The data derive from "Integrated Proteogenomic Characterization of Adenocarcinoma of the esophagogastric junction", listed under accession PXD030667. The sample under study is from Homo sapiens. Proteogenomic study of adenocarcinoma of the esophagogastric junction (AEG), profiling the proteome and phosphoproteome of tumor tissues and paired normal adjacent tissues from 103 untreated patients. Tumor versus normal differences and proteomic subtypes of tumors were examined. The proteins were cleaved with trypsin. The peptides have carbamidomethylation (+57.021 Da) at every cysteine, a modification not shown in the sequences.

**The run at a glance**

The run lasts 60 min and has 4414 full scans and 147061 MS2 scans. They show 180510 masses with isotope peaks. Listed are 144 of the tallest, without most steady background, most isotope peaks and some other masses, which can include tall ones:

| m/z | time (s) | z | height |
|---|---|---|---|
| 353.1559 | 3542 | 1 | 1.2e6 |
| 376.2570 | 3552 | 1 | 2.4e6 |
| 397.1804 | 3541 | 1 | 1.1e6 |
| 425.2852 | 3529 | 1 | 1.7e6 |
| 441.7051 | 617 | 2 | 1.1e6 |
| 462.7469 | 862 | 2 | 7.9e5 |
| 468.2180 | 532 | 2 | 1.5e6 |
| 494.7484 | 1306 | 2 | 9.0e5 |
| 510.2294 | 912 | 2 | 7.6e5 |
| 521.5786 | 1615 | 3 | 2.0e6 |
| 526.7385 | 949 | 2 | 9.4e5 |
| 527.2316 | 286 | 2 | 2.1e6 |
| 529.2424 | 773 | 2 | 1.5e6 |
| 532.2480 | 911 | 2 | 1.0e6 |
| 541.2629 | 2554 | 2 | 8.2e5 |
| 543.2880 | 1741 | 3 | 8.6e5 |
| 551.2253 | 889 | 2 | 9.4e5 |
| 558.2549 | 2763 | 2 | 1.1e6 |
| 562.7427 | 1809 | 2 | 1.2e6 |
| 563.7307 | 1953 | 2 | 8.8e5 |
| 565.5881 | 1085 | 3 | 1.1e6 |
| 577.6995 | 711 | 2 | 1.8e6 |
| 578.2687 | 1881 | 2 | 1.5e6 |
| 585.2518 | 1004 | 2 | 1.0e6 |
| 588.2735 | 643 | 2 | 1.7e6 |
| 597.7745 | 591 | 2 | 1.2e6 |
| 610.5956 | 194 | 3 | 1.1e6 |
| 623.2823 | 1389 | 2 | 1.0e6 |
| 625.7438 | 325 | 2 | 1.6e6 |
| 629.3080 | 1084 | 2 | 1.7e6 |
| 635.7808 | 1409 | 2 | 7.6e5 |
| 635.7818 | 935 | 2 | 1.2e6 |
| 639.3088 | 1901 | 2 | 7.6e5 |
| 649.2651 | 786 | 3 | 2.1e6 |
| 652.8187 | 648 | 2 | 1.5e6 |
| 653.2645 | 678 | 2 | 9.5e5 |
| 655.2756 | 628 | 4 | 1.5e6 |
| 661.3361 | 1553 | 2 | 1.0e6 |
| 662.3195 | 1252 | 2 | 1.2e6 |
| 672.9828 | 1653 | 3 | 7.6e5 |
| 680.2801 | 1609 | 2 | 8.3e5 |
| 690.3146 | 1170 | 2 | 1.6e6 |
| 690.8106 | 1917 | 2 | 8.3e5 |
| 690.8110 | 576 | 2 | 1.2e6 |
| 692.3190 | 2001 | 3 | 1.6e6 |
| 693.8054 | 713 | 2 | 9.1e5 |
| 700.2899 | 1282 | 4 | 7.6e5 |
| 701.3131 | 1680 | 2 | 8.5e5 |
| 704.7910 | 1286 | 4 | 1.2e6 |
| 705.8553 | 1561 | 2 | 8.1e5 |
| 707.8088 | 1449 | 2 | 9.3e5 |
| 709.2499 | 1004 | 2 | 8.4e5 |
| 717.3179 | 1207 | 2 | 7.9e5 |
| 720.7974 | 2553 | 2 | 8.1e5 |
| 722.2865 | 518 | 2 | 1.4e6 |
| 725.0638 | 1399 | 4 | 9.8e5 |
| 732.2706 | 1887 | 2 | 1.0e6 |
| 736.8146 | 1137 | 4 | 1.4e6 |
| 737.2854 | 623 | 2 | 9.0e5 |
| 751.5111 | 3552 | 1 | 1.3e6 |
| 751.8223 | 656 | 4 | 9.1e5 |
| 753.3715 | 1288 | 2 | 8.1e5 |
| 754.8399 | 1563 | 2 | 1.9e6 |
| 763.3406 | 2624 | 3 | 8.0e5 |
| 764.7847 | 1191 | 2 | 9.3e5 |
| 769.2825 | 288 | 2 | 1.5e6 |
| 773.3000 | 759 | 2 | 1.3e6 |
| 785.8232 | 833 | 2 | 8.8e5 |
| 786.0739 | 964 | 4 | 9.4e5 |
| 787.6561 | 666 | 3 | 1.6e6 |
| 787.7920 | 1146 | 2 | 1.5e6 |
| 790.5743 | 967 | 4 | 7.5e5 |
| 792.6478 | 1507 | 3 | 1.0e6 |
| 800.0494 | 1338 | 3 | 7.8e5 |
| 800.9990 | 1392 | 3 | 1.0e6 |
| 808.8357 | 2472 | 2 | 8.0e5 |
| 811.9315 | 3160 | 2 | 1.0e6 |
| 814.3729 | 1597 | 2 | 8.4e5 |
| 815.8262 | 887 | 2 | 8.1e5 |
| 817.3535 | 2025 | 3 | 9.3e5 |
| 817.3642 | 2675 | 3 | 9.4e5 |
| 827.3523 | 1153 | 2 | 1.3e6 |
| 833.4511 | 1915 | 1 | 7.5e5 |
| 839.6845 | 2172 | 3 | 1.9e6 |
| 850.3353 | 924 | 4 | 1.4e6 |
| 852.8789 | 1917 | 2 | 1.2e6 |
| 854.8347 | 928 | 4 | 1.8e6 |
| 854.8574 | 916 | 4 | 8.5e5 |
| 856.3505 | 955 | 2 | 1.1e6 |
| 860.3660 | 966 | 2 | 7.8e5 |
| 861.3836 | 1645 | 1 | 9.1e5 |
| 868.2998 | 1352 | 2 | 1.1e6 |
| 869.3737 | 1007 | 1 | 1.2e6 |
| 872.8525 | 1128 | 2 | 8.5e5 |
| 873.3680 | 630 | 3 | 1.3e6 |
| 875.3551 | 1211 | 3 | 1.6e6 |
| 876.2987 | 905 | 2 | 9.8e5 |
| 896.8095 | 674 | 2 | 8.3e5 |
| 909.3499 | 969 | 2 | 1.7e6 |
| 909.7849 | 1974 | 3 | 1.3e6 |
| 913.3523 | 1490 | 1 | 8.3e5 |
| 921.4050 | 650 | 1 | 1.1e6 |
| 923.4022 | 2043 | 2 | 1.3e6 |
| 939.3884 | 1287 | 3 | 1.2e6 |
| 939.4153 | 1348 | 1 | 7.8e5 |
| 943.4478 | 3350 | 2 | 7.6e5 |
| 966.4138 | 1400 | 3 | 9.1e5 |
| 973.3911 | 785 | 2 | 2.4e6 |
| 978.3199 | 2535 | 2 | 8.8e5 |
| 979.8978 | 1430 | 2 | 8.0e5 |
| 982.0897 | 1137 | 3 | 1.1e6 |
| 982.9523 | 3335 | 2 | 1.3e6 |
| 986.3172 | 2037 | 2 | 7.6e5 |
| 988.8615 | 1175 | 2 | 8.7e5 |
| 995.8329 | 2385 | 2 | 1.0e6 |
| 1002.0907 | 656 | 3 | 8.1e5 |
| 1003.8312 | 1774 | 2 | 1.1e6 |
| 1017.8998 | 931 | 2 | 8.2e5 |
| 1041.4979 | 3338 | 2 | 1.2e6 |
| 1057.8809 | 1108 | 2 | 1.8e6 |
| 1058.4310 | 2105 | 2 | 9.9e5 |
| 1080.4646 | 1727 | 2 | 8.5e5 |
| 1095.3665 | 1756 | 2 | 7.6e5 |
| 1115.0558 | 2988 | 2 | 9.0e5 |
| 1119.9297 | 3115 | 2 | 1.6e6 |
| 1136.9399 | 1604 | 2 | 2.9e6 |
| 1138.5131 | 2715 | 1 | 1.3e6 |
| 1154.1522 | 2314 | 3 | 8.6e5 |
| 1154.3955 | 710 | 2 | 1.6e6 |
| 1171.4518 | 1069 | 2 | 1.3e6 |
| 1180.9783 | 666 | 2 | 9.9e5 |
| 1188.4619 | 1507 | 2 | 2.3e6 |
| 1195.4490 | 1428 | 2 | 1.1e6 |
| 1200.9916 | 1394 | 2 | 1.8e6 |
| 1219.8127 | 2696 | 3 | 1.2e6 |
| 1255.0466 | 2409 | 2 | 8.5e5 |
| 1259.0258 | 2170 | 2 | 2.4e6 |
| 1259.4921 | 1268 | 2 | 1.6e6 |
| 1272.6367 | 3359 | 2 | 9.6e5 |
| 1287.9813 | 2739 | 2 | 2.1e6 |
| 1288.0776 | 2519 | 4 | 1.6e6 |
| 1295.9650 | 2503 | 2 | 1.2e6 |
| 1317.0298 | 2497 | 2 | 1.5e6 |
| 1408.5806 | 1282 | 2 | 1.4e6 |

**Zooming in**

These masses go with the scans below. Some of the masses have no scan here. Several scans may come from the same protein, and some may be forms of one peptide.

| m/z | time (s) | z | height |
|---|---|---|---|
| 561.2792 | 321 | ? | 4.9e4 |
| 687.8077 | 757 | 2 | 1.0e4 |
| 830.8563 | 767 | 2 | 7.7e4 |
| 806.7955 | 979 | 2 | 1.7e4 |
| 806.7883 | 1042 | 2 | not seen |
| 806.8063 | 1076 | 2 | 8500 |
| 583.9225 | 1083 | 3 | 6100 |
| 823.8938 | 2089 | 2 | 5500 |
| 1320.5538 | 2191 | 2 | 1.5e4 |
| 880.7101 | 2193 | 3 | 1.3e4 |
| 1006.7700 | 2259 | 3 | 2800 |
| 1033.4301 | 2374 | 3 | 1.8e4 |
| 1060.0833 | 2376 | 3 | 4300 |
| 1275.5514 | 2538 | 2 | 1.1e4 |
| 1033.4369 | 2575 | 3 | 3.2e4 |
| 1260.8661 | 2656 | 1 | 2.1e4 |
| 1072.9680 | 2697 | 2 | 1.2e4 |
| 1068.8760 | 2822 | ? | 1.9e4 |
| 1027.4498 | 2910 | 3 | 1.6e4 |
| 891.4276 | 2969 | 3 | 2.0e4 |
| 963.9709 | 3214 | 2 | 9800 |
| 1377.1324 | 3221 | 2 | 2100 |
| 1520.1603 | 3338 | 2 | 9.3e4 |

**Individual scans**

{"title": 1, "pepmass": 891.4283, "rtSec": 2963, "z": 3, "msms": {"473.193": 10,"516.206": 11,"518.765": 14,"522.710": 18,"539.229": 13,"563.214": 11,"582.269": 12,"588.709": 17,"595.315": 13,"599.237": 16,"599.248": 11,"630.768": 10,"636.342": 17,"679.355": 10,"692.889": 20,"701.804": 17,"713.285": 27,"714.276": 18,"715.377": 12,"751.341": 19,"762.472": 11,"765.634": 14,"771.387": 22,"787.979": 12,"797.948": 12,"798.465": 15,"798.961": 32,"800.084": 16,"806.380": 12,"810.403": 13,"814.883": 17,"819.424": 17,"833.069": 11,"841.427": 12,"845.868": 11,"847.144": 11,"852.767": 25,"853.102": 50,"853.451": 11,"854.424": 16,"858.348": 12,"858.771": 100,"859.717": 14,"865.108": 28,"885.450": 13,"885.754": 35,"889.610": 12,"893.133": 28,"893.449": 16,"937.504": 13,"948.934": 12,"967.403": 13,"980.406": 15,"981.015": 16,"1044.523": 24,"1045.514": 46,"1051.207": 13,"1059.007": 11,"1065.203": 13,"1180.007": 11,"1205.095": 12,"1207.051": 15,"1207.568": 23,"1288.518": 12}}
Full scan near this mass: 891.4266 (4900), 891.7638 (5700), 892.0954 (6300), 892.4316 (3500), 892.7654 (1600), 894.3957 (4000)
Fragment matches: 539.23 is b11-H3PO4 2+ | 599.24 is b6 | 636.34 is y11 2+ | 692.89 is y12 2+ | 713.29 is b7 | 797.95 is y14 2+ | 806.38 is b15-NH3 2+ | 814.88 is b15 2+ | 854.42 is b16-H2O 2+ | 858.77 is precursor-H3PO4 3+ | 885.75 is precursor-NH3 3+ | 980.41 is b10-H3PO4 | 1044.52 is y9 | 1205.10 is y21-H2O 2+ | 1288.52 is b12
Peptide call: TGSDHTNPTS[Phospho]PLLVKPSDLLEENK 80% or TGSDHTNPT[Phospho]SPLLVKPSDLLEENK 10%
The site of the modification is ambiguous.

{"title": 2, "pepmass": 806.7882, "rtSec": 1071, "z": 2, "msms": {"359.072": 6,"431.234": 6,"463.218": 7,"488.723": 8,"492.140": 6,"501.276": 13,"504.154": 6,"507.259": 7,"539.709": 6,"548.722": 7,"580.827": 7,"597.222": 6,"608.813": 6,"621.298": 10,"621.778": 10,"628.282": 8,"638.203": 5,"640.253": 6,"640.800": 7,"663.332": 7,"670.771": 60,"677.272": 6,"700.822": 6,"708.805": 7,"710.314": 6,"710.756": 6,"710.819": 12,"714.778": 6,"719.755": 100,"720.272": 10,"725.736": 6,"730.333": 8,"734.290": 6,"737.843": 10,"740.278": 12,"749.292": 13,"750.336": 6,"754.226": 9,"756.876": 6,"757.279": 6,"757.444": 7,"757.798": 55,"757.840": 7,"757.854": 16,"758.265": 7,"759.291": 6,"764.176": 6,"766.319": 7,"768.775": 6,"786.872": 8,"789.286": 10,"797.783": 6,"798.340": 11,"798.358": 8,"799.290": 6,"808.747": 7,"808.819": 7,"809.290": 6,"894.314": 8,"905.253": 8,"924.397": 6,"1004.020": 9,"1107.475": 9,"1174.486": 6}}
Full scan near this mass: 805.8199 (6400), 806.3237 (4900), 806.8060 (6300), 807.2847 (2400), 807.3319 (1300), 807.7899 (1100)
Fragment matches: 670.77 is y13-H3PO4 2+ | 710.76 is y13-H2O 2+ | 719.76 is y13 2+ | 757.80 is precursor-H3PO4 2+ | 797.78 is precursor-H2O 2+ | 894.31 is b9-H2O
Peptide call: SSPSTGS[Phospho]LDS[Phospho]GNESK 15% or SSPSTGS[Phospho]LDSGNES[Phospho]K 10% or SSPST[Phospho]GSLDS[Phospho]GNESK 10% or SSPST[Phospho]GS[Phospho]LDSGNESK 5% or something else 60%
The site of the modification is ambiguous.

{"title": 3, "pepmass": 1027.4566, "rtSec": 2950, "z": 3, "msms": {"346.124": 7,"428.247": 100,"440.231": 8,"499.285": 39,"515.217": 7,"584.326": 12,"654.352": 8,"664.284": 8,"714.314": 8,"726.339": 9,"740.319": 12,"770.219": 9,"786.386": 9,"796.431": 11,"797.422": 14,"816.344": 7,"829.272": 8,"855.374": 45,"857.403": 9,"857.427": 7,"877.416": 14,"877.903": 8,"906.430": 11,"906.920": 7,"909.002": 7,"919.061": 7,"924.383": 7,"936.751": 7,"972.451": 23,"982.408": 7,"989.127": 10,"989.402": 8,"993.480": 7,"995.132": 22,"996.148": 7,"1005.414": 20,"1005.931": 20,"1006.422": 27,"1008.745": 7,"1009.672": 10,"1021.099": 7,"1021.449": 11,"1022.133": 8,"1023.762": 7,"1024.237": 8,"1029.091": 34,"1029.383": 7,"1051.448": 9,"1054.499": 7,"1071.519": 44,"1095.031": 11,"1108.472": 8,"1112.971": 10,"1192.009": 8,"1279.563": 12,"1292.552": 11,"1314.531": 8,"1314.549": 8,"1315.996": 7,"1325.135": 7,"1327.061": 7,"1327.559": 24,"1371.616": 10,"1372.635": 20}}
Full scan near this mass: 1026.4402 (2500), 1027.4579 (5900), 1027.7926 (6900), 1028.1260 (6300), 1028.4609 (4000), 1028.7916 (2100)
Fragment matches: 428.25 is y4 | 499.29 is y5 | 584.33 is b5 | 664.28 is y13 2+ | 786.39 is b7 | 796.43 is y8 | 855.37 is y17 2+ | 857.43 is b8 | 972.45 is b9 | 1005.41 is y20 2+ | 1021.45 is precursor-H2O 3+ | 1071.52 is b10 | 1327.56 is y13 | 1371.62 is b13
Peptide call: LIDLEDSADVGDQPGEVGYSGS[Phospho]PAEAPPSK 45% or LIDLEDSADVGDQPGEVGY[Phospho]SGSPAEAPPSK 30% or LIDLEDSADVGDQPGEVGYS[Phospho]GSPAEAPPSK 15%
The site of the modification is ambiguous.

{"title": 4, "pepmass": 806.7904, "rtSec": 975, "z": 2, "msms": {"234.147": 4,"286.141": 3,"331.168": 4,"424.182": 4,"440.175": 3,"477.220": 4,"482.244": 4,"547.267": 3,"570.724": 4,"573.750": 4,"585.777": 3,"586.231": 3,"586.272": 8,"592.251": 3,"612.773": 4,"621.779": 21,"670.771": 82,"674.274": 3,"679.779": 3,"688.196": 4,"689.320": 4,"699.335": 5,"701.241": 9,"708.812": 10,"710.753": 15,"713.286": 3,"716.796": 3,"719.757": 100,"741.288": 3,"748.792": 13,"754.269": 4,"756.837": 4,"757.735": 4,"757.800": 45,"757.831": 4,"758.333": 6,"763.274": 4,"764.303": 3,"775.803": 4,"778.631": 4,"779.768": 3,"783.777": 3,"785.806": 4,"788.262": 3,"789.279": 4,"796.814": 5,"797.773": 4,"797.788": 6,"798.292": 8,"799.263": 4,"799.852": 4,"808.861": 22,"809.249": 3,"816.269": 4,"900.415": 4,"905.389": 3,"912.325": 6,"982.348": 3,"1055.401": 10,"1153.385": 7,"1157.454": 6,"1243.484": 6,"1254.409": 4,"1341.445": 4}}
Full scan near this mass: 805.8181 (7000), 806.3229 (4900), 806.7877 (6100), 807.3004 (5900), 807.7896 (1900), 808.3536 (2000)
Fragment matches: 234.15 is y2 | 477.22 is y4 | 586.23 is b7-H3PO4 | 670.77 is y13-H3PO4 2+ | 699.34 is b8-H3PO4 | 701.24 is y6 | 710.75 is y13-H2O 2+ | 719.76 is y13 2+ | 754.27 is y14-H2O 2+ | 757.80 is precursor-H3PO4 2+ | 763.27 is y14 2+ | 797.79 is precursor-H2O 2+ | 798.29 is precursor-NH3 2+ | 799.26 is y7-NH3 | 816.27 is y7 | 912.33 is b9 | 1055.40 is y10-H3PO4 | 1153.39 is y10 | 1243.48 is y12-H3PO4 | 1254.41 is y11 | 1341.45 is y12
Peptide call: SSPSTGS[Phospho]LDS[Phospho]GNESK 70% or SSPSTGS[Phospho]LDSGNES[Phospho]K 20%
The site of the modification is ambiguous.

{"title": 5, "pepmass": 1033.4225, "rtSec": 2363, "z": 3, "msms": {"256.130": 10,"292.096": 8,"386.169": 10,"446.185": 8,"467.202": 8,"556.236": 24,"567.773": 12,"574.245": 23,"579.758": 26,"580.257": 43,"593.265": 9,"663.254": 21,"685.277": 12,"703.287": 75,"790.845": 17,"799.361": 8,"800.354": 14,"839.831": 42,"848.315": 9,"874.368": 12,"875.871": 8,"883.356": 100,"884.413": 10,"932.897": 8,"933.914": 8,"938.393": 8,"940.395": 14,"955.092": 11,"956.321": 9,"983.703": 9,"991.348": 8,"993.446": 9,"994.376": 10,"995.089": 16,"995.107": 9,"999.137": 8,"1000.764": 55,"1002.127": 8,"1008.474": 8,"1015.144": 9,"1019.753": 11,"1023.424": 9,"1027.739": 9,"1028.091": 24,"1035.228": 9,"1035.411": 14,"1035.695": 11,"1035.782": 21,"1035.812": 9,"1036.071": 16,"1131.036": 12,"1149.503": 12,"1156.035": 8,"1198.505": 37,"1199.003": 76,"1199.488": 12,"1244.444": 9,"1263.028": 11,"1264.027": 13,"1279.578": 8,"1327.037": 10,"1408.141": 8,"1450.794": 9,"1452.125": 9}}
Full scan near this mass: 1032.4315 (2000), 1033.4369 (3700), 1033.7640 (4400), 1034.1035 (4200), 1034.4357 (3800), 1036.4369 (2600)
Fragment matches: 386.17 is internal-ADAQ | 446.19 is b5 | 556.24 is b6-H2O | 574.25 is b6 | 579.76 is y9 2+ | 663.25 is y10 2+ | 685.28 is b7-H2O | 703.29 is b7 | 790.85 is y13-H3PO4 2+ | 800.35 is b8 | 839.83 is y13 2+ | 874.37 is y14-H2O 2+ | 883.36 is y14 2+ | 932.90 is y15 2+ | 940.40 is b10-H3PO4 | 1000.76 is precursor-H3PO4 3+ | 1027.74 is precursor-NH3 3+ | 1149.50 is y20-H3PO4 2+ | 1198.51 is y20 2+ | 1199.00 is y20 2+ isotope | 1263.03 is y21 2+ | 1327.04 is y22 2+
Peptide call: TSADAQEPAS[Phospho]PVVSPQQS[Phospho]PPTS[Phospho]PHTWR 70% or TSADAQEPAS[Phospho]PVVSPQQS[Phospho]PPTSPHT[Phospho]WR 10% or TSADAQEPAS[Phospho]PVVSPQQS[Phospho]PPT[Phospho]SPHTWR 5% or something else 15%
The site of the modification is ambiguous.

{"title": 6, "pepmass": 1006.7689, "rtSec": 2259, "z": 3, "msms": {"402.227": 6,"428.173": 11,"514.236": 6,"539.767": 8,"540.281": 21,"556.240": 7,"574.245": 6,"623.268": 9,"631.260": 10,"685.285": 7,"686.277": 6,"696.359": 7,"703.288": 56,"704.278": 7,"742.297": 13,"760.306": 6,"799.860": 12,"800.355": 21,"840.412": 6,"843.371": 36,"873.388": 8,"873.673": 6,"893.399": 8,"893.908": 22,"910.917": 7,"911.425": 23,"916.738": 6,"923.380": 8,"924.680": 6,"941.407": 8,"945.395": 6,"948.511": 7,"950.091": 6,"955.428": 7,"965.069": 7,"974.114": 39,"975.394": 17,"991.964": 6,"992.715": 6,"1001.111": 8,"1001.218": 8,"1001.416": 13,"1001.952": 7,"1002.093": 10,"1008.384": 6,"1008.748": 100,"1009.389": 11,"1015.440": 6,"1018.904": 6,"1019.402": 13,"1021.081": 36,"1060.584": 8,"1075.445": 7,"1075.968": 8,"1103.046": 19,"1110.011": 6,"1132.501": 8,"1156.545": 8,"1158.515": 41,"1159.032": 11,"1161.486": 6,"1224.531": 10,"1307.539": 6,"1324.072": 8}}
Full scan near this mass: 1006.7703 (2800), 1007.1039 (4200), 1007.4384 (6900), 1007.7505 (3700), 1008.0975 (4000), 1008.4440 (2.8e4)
Fragment matches: 428.17 is b5-H2O | 539.77 is y9 2+ | 556.24 is b6-H2O | 574.25 is b6 | 623.27 is y10 2+ | 685.29 is b7-H2O | 696.36 is y5 | 703.29 is b7 | 799.86 is y13 2+ | 800.36 is b8 | 843.37 is y14 2+ | 974.11 is precursor-H3PO4 3+ | 1001.11 is precursor-NH3 3+ | 1158.52 is y20 2+
Peptide call: TSADAQEPAS[Phospho]PVVSPQQS[Phospho]PPTSPHTWR 60% or TSADAQEPASPVVS[Phospho]PQQS[Phospho]PPTSPHTWR 10% or TSADAQEPAS[Phospho]PVVSPQQSPPTS[Phospho]PHTWR 10% or something else 20%
The site of the modification is ambiguous.

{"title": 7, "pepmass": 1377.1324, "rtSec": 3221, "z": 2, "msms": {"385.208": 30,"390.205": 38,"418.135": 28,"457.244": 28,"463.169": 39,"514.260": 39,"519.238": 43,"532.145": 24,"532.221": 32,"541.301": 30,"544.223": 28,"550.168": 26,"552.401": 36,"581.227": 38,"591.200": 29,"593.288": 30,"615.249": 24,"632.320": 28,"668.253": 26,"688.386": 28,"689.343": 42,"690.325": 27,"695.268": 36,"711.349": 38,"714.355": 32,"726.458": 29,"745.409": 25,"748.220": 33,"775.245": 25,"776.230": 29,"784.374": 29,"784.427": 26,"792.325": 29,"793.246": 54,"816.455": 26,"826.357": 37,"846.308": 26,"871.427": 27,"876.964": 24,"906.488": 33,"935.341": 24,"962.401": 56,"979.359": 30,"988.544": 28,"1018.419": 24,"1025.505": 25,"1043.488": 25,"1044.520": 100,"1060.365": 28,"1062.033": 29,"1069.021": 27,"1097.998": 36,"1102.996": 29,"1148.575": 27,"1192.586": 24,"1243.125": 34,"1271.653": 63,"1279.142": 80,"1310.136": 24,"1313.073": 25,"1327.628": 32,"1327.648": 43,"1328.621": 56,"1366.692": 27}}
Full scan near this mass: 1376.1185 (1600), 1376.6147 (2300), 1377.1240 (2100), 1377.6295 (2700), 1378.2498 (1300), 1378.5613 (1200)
Fragment matches: 390.21 is y3 | 519.24 is y4 | 581.23 is b6-H3PO4 | 632.32 is y5 | 695.27 is b7-H3PO4 | 745.41 is y6 | 775.25 is b7-H2O | 776.23 is b7-NH3 | 792.33 is b8-H3PO4 | 793.25 is b7 | 988.54 is y18-H3PO4 2+ | 1044.52 is y9 | 1060.37 is b10-H3PO4 | 1327.65 is precursor-H3PO4 2+
Peptide call: TGS[Phospho]DHTNPTS[Phospho]PLLVKPSDLLEENK with an M+1 precursor 35% or T[Phospho]GSDHTNPTS[Phospho]PLLVKPSDLLEENK with an M+1 precursor 20% or TGS[Phospho]DHTNPT[Phospho]SPLLVKPSDLLEENK with an M+1 precursor 15% or TGSDHT[Phospho]NPTS[Phospho]PLLVKPSDLLEENK with an M+1 precursor 10% or something else 20%
The site of the modification is ambiguous.

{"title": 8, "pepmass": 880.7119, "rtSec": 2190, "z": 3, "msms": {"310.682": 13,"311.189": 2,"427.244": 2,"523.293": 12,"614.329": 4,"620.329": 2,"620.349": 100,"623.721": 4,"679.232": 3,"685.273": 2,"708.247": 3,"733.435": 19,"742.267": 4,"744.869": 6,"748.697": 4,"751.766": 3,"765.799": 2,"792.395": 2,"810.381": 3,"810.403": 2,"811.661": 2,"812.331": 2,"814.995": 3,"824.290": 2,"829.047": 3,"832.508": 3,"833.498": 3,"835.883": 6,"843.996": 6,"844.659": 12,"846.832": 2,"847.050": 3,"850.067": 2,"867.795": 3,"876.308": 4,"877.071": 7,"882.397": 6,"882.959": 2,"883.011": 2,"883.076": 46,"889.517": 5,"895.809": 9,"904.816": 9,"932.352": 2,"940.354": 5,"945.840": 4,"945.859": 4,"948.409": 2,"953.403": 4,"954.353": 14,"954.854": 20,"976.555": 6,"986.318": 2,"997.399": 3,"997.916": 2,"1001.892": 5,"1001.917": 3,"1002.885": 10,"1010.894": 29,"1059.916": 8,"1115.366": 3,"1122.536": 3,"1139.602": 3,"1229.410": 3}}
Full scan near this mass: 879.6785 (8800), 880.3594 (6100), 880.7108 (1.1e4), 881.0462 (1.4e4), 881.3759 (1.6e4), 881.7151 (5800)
Fragment matches: 310.68 is y6 2+ | 523.29 is y5 | 620.35 is y6 | 679.23 is b12 2+ | 733.44 is y7 | 742.27 is b14-H2O 2+ | 824.29 is b15-NH3 2+ | 832.51 is y8 | 867.80 is b16-NH3 2+ | 876.31 is b16 2+ | 889.52 is y9 | 895.81 is b17-H2O 2+ | 904.82 is b17 2+ | 945.84 is b18-NH3 2+ | 954.35 is b18 2+ | 954.85 is b18 2+ isotope | 976.56 is y10 | 986.32 is b9 | 1001.89 is b19-H2O 2+ | 1010.89 is b19 2+ | 1115.37 is b10 | 1139.60 is y11 | 1229.41 is b11
Peptide call: HAASY[Phospho]SSDSENQGSYSGVIPPPPGR 85% or something else 15%

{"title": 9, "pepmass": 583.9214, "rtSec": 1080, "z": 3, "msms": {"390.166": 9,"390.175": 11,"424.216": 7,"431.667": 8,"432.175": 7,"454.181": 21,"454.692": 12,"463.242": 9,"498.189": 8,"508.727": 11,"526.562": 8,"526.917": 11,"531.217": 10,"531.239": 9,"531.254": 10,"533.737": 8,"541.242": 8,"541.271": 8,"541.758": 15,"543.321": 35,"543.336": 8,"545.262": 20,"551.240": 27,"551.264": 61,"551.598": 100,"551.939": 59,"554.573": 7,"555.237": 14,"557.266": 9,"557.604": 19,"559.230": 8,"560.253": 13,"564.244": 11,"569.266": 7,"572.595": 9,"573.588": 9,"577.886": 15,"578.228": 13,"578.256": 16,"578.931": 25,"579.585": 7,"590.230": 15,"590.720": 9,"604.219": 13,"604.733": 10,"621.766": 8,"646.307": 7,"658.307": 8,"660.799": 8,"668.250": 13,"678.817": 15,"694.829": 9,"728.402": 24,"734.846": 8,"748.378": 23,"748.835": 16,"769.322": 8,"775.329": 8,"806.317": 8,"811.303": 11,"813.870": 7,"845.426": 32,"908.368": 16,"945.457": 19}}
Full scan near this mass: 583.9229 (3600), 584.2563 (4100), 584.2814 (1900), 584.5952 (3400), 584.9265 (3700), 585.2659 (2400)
Fragment matches: 431.67 is b7 2+ | 541.76 is y10 2+ | 543.32 is y5 | 551.26 is precursor-H3PO4 3+ | 551.60 is precursor-H3PO4 3+ isotope | 555.24 is b10-H3PO4 2+ | 578.26 is precursor-NH3 3+ | 604.22 is b10 2+ | 621.77 is y11 2+ | 668.25 is b5 | 728.40 is y7 | 945.46 is y9
Peptide call: RGT[Phospho]LCHGCGQPITGR 90%

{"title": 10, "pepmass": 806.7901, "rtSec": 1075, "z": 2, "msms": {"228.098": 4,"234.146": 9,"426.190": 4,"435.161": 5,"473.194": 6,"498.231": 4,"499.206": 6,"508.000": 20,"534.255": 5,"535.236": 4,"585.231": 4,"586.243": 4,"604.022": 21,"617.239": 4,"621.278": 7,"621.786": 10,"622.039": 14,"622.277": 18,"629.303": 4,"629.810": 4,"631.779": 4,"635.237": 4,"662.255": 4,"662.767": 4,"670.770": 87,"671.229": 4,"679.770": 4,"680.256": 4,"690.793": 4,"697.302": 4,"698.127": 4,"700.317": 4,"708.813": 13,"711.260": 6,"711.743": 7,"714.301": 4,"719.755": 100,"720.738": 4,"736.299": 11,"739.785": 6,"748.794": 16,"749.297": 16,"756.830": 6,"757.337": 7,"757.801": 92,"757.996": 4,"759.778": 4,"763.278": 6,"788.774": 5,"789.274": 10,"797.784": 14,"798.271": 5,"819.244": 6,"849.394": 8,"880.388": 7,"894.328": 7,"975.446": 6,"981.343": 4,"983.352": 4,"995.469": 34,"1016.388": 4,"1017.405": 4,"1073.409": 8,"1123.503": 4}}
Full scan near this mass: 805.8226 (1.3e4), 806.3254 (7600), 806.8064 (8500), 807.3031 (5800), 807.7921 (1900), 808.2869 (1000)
Fragment matches: 234.15 is y2 | 499.21 is b6-H3PO4 | 534.26 is y5 | 621.28 is y6 | 670.77 is y13-H3PO4 2+ | 671.23 is y12 2+ | 711.26 is y13-NH3 2+ | 714.30 is y14-H3PO4 2+ | 719.76 is y13 2+ | 736.30 is y7 | 757.80 is precursor-H3PO4 2+ | 763.28 is y14 2+ | 797.78 is precursor-H2O 2+ | 798.27 is precursor-NH3 2+ | 849.39 is y8 | 894.33 is b9-H3PO4 | 975.45 is y10-H3PO4 | 981.34 is b10-H3PO4 | 1016.39 is y9 | 1073.41 is y10
Peptide call: SSPS[Phospho]TGS[Phospho]LDSGNESK 65% or SSPST[Phospho]GS[Phospho]LDSGNESK 35%
The site of the modification is ambiguous.

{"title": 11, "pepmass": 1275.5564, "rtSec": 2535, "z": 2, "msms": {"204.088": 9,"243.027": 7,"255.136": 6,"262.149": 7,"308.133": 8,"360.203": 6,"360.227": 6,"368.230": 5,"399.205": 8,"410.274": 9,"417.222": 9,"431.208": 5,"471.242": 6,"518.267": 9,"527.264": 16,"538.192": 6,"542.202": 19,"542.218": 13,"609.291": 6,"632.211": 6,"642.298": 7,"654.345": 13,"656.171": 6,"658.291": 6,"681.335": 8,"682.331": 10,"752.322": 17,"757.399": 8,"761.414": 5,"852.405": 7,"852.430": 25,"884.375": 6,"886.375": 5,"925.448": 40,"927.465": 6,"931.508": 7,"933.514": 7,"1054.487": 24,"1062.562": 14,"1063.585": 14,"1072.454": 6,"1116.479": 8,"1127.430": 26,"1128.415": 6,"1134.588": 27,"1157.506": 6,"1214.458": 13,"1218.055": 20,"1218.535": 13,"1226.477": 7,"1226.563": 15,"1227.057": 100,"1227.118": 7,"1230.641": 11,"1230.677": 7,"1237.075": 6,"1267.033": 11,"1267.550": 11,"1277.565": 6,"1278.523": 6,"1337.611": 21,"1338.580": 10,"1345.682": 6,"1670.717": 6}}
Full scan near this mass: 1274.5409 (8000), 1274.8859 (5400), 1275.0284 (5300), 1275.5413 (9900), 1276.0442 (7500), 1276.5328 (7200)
Fragment matches: 262.15 is y2 | 399.21 is y3 | 527.26 is y4 | 642.30 is y5 | 852.43 is y7 | 1062.56 is y9 | 1226.56 is precursor-H3PO4 2+ | 1230.64 is y11 | 1267.03 is precursor-NH3 2+
Peptide call: S[Phospho]TLQDSDEYSNPAPLPLDQHSR 65% or STLQDSDEYS[Phospho]NPAPLPLDQHSR 10% or STLQDS[Phospho]DEYSNPAPLPLDQHSR 5% or STLQDSDEY[Phospho]SNPAPLPLDQHSR 5% or something else 15%
The site of the modification is ambiguous.

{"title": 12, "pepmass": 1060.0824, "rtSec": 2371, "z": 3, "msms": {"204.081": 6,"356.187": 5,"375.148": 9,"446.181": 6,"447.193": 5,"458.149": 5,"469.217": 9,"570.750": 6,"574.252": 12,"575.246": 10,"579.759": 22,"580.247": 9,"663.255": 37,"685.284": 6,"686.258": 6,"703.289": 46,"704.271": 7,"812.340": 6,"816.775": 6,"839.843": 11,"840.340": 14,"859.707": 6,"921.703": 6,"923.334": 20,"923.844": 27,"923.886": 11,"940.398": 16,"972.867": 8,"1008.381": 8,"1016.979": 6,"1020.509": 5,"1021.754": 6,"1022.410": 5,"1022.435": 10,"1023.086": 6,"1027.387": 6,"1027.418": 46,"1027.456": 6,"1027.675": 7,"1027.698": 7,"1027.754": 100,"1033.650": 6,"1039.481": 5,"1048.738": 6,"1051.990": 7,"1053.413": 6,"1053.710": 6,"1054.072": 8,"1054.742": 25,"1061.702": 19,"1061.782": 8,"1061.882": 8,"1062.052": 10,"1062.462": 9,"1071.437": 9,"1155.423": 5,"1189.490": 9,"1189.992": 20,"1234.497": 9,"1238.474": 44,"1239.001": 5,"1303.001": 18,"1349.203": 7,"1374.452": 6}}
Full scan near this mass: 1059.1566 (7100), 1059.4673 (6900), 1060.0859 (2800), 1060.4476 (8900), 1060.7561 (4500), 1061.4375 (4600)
Fragment matches: 375.15 is b4 | 446.18 is b5 | 570.75 is y9-H2O 2+ | 574.25 is b6 | 579.76 is y9 2+ | 663.26 is y10 2+ | 685.28 is b7-H2O | 686.26 is b7-NH3 | 703.29 is b7 | 839.84 is y13 2+ | 840.34 is y13 2+ isotope | 923.33 is y14 2+ | 923.84 is y14 2+ isotope | 923.89 is y15-H3PO4 2+ | 940.40 is b10-H3PO4 | 972.87 is y15 2+ | 1022.41 is y16 2+ | 1027.42 is precursor-H3PO4 3+ | 1054.07 is precursor-H2O 3+ | 1189.49 is y20-H3PO4 2+ | 1189.99 is y20-H3PO4 2+ isotope | 1234.50 is b12 | 1238.47 is y20 2+ | 1303.00 is y21 2+
Peptide call: TSADAQEPAS[Phospho]PVVS[Phospho]PQQS[Phospho]PPTS[Phospho]PHTWR 70% or TSADAQEPAS[Phospho]PVVS[Phospho]PQQS[Phospho]PPTSPHT[Phospho]WR 10% or TSADAQEPAS[Phospho]PVVS[Phospho]PQQS[Phospho]PPT[Phospho]SPHTWR 5% or something else 15%
The site of the modification is ambiguous.

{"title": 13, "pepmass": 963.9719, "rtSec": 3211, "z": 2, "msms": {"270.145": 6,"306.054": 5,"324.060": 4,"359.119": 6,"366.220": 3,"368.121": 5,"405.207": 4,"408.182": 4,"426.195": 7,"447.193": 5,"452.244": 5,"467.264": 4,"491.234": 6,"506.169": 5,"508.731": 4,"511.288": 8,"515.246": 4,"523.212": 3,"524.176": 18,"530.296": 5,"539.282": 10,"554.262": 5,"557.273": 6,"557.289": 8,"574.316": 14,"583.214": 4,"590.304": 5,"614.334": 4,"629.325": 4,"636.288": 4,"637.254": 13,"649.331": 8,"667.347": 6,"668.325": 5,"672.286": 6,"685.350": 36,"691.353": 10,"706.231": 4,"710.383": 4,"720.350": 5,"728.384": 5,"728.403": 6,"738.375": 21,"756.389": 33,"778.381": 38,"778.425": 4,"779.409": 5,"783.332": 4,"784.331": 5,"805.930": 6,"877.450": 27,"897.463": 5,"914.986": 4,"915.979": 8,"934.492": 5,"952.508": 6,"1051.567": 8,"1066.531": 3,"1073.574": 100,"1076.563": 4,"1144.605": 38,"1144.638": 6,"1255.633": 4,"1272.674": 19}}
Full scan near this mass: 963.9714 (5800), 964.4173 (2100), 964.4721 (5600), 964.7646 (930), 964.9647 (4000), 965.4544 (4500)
Fragment matches: 270.15 is b3-H3PO4 | 368.12 is b3 | 491.23 is y4 | 524.18 is b5-H2O | 557.29 is b6-H3PO4 | 590.30 is y5 | 637.25 is b6-H2O | 685.35 is b7-H3PO4 | 691.35 is y6 | 728.38 is y14-NH3 2+ | 756.39 is b8-H3PO4 | 778.38 is y7 | 783.33 is b7 | 877.45 is y8 | 914.99 is precursor-H3PO4 2+ | 952.51 is b10-H3PO4 | 1051.57 is b11-H3PO4 | 1073.57 is y10 | 1144.61 is y11 | 1255.63 is y12-NH3 | 1272.67 is y12
Peptide call: S[Phospho]LSSSLQAPVVSTVGMQR 55% or SLS[Phospho]SSLQAPVVSTVGMQR 35%
The site of the modification is ambiguous.

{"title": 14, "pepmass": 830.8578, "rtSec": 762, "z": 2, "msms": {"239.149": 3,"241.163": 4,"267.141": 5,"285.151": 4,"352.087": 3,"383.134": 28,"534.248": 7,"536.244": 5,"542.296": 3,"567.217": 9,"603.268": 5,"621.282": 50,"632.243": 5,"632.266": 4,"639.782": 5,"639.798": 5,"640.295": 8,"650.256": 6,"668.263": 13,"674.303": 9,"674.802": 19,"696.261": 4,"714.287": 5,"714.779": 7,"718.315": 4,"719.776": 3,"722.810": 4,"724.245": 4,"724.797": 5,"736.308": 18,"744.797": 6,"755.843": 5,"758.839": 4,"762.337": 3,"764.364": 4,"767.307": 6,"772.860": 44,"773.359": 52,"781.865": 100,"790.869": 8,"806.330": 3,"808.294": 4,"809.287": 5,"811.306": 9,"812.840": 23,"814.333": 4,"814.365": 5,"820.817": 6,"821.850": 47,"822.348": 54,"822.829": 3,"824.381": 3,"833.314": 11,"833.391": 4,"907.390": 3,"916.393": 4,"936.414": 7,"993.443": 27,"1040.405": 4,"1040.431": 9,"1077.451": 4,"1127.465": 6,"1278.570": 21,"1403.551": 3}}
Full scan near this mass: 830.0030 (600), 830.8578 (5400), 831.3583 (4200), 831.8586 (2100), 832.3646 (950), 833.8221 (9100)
Fragment matches: 285.15 is b3-H3PO4 | 352.09 is internal-SS[Phospho]P | 383.13 is b3 | 534.25 is y5 | 567.22 is b5 | 603.27 is y6-H2O | 621.28 is y6 | 639.80 is y13 2+ | 640.30 is y13 2+ isotope | 650.26 is b6-H2O | 668.26 is b6 | 674.30 is y14-H3PO4 2+ | 714.29 is b14 2+ | 714.78 is y14-NH3 2+ | 736.31 is y7 | 781.87 is precursor-H3PO4 2+ | 821.85 is precursor-H2O 2+ | 822.35 is precursor-NH3 2+ | 907.39 is b9-H2O | 936.41 is y9 | 993.44 is y10 | 1040.43 is b10 | 1077.45 is y11-NH3 | 1127.47 is b11 | 1278.57 is y13
Peptide call: KSS[Phospho]PSTGSLDSGNESK 95%

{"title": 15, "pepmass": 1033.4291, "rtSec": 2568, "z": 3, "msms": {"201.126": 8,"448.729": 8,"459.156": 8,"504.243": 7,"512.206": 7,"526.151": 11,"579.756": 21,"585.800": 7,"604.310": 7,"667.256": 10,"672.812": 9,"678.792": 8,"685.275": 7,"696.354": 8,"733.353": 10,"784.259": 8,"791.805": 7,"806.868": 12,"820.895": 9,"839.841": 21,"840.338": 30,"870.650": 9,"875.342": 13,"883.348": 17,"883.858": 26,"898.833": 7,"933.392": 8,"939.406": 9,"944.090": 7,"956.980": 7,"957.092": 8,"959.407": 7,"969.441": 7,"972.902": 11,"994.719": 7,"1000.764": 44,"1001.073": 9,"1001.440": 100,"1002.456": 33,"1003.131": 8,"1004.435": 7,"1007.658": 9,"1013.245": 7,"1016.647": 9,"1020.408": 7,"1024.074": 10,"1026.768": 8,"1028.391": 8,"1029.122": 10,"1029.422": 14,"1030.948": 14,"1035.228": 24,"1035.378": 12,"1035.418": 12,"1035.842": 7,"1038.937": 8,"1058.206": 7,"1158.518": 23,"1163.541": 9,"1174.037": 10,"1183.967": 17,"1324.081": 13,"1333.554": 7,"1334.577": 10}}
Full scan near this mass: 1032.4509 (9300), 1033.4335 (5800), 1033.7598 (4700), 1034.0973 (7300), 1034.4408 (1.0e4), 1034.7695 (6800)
Fragment matches: 526.15 is b5 | 579.76 is y9 2+ | 685.28 is b7-H3PO4 | 696.35 is y5 | 839.84 is y13 2+ | 840.34 is y13 2+ isotope | 883.35 is y14 2+ | 883.86 is y14 2+ isotope | 1000.76 is precursor-H3PO4 3+ | 1030.95 is y17 2+ | 1158.52 is y9 | 1174.04 is y21-H3PO4 2+ | 1333.55 is b13
Peptide call: TS[Phospho]ADAQEPASPVVSPQQS[Phospho]PPTS[Phospho]PHTWR 35% or T[Phospho]SADAQEPASPVVSPQQS[Phospho]PPTS[Phospho]PHTWR 35% or something else 30%
The site of the modification is ambiguous.

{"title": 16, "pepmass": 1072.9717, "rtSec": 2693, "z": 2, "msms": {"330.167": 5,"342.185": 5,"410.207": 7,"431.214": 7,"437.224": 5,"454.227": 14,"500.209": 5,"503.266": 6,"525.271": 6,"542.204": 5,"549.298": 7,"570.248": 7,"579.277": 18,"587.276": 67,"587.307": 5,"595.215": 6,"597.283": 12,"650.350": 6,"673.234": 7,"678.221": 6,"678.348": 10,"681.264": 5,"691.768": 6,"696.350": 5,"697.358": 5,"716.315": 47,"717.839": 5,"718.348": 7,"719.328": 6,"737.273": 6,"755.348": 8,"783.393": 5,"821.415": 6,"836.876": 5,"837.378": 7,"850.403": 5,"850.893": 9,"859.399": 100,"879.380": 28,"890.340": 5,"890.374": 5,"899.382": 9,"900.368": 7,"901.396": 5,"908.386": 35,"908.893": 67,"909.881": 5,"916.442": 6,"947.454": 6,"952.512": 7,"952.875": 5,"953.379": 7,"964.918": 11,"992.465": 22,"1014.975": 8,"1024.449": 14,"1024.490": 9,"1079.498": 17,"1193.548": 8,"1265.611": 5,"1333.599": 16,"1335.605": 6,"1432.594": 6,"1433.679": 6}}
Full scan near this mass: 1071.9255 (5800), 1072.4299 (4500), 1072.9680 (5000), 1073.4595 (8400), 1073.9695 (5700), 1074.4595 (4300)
Fragment matches: 330.17 is b3 | 570.25 is y5-NH3 | 587.28 is y5 | 597.28 is y10 2+ | 696.35 is b7-H2O | 716.32 is y6 | 783.39 is b8-H3PO4 | 859.40 is y16-H3PO4 2+ | 879.38 is y7 | 899.38 is y16-H2O 2+ | 908.39 is y16 2+ | 908.89 is y16 2+ isotope | 964.92 is y17 2+ | 992.47 is y8 | 1079.50 is y9 | 1193.55 is y10 | 1333.60 is y12-H3PO4
Peptide call: ESLPSTVS[Phospho]ANSLYEPEGER 95%

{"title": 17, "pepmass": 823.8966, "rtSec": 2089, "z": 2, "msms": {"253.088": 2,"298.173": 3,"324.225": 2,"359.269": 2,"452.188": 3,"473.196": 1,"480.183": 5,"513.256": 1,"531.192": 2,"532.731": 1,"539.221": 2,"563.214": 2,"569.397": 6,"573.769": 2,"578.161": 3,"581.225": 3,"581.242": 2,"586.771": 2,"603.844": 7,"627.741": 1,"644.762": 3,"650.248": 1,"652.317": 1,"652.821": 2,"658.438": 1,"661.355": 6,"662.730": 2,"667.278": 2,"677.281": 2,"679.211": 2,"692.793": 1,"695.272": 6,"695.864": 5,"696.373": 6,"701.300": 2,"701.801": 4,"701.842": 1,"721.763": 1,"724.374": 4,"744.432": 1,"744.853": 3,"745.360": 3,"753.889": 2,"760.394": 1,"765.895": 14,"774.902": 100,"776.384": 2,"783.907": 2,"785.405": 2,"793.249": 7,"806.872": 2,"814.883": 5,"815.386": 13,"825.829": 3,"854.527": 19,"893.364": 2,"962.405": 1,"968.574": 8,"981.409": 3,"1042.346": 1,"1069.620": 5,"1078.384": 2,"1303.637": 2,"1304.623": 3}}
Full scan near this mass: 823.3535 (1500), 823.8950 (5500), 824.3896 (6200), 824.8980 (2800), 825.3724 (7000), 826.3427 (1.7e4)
Fragment matches: 298.17 is internal-SPL | 324.23 is internal-PLL | 359.27 is y3 | 480.18 is b5-H3PO4 | 531.19 is b10-NH3 2+ | 569.40 is y5 | 578.16 is b5 | 581.23 is b6-H3PO4 | 603.84 is y11 2+ | 644.76 is b12 2+ | 652.32 is b13-H3PO4 2+ | 652.82 is b13-H3PO4 2+ isotope | 661.36 is y12 2+ | 679.21 is b6 | 692.79 is b13-NH3 2+ | 695.27 is b7-H3PO4 | 695.86 is y13-H3PO4 2+ | 701.30 is b13 2+ | 701.84 is b14-H3PO4 2+ | 724.37 is y14-H3PO4 2+ | 744.85 is y13 2+ | 745.36 is y13 2+ isotope | 774.90 is precursor-H3PO4 2+ | 793.25 is b7 | 814.88 is precursor-H2O 2+ | 815.39 is precursor-NH3 2+ | 854.53 is y8 | 893.36 is b9-H3PO4 | 968.57 is y9 | 1069.62 is y10 | 1078.38 is b10 | 1303.64 is b13-H3PO4
Peptide call: TGS[Phospho]DHTNPTSPLLVK 99%

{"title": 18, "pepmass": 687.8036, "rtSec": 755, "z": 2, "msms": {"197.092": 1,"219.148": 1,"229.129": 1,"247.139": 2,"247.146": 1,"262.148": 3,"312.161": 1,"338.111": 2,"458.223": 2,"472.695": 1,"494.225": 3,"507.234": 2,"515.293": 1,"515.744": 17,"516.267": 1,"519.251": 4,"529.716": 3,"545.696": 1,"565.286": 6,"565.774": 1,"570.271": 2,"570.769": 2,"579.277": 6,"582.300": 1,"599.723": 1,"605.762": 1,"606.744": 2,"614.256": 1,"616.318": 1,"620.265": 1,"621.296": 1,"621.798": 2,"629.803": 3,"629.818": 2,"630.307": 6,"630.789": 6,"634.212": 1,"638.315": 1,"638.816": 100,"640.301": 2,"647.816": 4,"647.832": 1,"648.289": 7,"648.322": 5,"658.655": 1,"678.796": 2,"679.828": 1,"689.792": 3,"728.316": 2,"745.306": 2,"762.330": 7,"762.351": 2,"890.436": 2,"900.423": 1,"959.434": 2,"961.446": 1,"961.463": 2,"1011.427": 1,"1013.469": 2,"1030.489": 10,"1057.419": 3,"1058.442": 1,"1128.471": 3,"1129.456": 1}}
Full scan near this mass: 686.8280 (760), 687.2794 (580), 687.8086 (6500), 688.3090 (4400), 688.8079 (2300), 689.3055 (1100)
Fragment matches: 219.15 is a2 | 229.13 is b2-H2O | 247.15 is b2 | 262.15 is y2 | 338.11 is internal-VAS[Phospho] | 515.29 is b5-H3PO4 | 515.74 is y9-H3PO4 2+ | 519.25 is y4 | 565.29 is y10-H3PO4 2+ | 605.76 is y10-NH3 2+ | 614.26 is y10 2+ | 638.82 is precursor-H3PO4 2+ | 648.29 is y5 | 678.80 is precursor-H2O 2+ | 745.31 is y6-NH3 | 762.33 is y6 | 890.44 is y7 | 959.43 is y8-H3PO4 | 1030.49 is y9-H3PO4 | 1057.42 is y8 | 1128.47 is y9
Peptide call: FVAS[Phospho]KNEQESR 99%

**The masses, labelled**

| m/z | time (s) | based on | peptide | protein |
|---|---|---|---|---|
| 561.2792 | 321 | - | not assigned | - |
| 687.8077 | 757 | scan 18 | FVAS[Phospho]KNEQESR | REPS1 |
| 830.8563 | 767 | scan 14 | KSS[Phospho]PSTGSLDSGNESK | ACAP2 |
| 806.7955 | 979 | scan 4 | SSPSTGS[Phospho]LDS[Phospho]GNESK (site uncertain) | ACAP2 |
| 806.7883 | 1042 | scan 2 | SSPSTGS[Phospho]LDS[Phospho]GNESK (only a guess) | ACAP2, if the peptide is right |
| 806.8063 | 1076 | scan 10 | SSPS[Phospho]TGS[Phospho]LDSGNESK (site uncertain) | ACAP2 |
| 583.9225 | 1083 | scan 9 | RGT[Phospho]LCHGCGQPITGR | LPXN |
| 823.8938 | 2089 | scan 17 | TGS[Phospho]DHTNPTSPLLVK | REPS1 |
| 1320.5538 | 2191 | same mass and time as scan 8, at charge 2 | HAASY[Phospho]SSDSENQGSYSGVIPPPPGR | REPS1 |
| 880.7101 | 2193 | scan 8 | HAASY[Phospho]SSDSENQGSYSGVIPPPPGR | REPS1 |
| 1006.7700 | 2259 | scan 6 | TSADAQEPAS[Phospho]PVVSPQQS[Phospho]PPTSPHTWR (site uncertain) | REPS1 |
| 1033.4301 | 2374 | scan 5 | TSADAQEPAS[Phospho]PVVSPQQS[Phospho]PPTS[Phospho]PHTWR (site uncertain) | REPS1 |
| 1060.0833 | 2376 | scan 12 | TSADAQEPAS[Phospho]PVVS[Phospho]PQQS[Phospho]PPTS[Phospho]PHTWR (site uncertain) | REPS1 |
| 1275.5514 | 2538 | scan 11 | S[Phospho]TLQDSDEYSNPAPLPLDQHSR (site uncertain) | LPXN |
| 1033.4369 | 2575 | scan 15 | TS[Phospho]ADAQEPASPVVSPQQS[Phospho]PPTS[Phospho]PHTWR (only a guess) | REPS1, if the peptide is right |
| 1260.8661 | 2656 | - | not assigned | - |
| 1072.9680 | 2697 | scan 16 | ESLPSTVS[Phospho]ANSLYEPEGER | ACAP2 |
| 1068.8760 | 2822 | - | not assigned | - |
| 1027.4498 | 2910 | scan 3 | LIDLEDSADVGDQPGEVGYSGS[Phospho]PAEAPPSK (site uncertain) | REPS1 |
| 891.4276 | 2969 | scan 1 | TGSDHTNPTS[Phospho]PLLVKPSDLLEENK (site uncertain) | REPS1 |
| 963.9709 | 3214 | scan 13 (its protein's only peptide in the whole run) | S[Phospho]LSSSLQAPVVSTVGMQR (site uncertain) | KRT20 (or a close relative) (rests on one peptide) |
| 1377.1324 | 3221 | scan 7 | TGS[Phospho]DHTNPTS[Phospho]PLLVKPSDLLEENK with an M+1 precursor (only a guess) | REPS1, if the peptide is right |
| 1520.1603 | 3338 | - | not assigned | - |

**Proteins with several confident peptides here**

- Scans 1, 3, 5, 6, 8, 12, 17 and 18: 6 peptides of RalBP1-associated Eps domain-containing protein 1 (REPS1, Q96D71). These scans cover residues 101-136, 153-179, 371-400 and 473-496 of its 796 residues. Scans 7 and 15 may belong here too.
- Scans 4, 10, 14 and 16: 3 peptides of Arf-GAP with coiled-coil, ANK repeat and PH domain-containing protein 2 (ACAP2, Q15057). These scans cover residues 377-392 and 574-592 of its 778 residues. Scan 2 may belong here too.
- Scans 9 and 11: 2 peptides of Leupaxin (LPXN, O60711). These scans cover residues 14-35 and 325-339 of its 386 residues.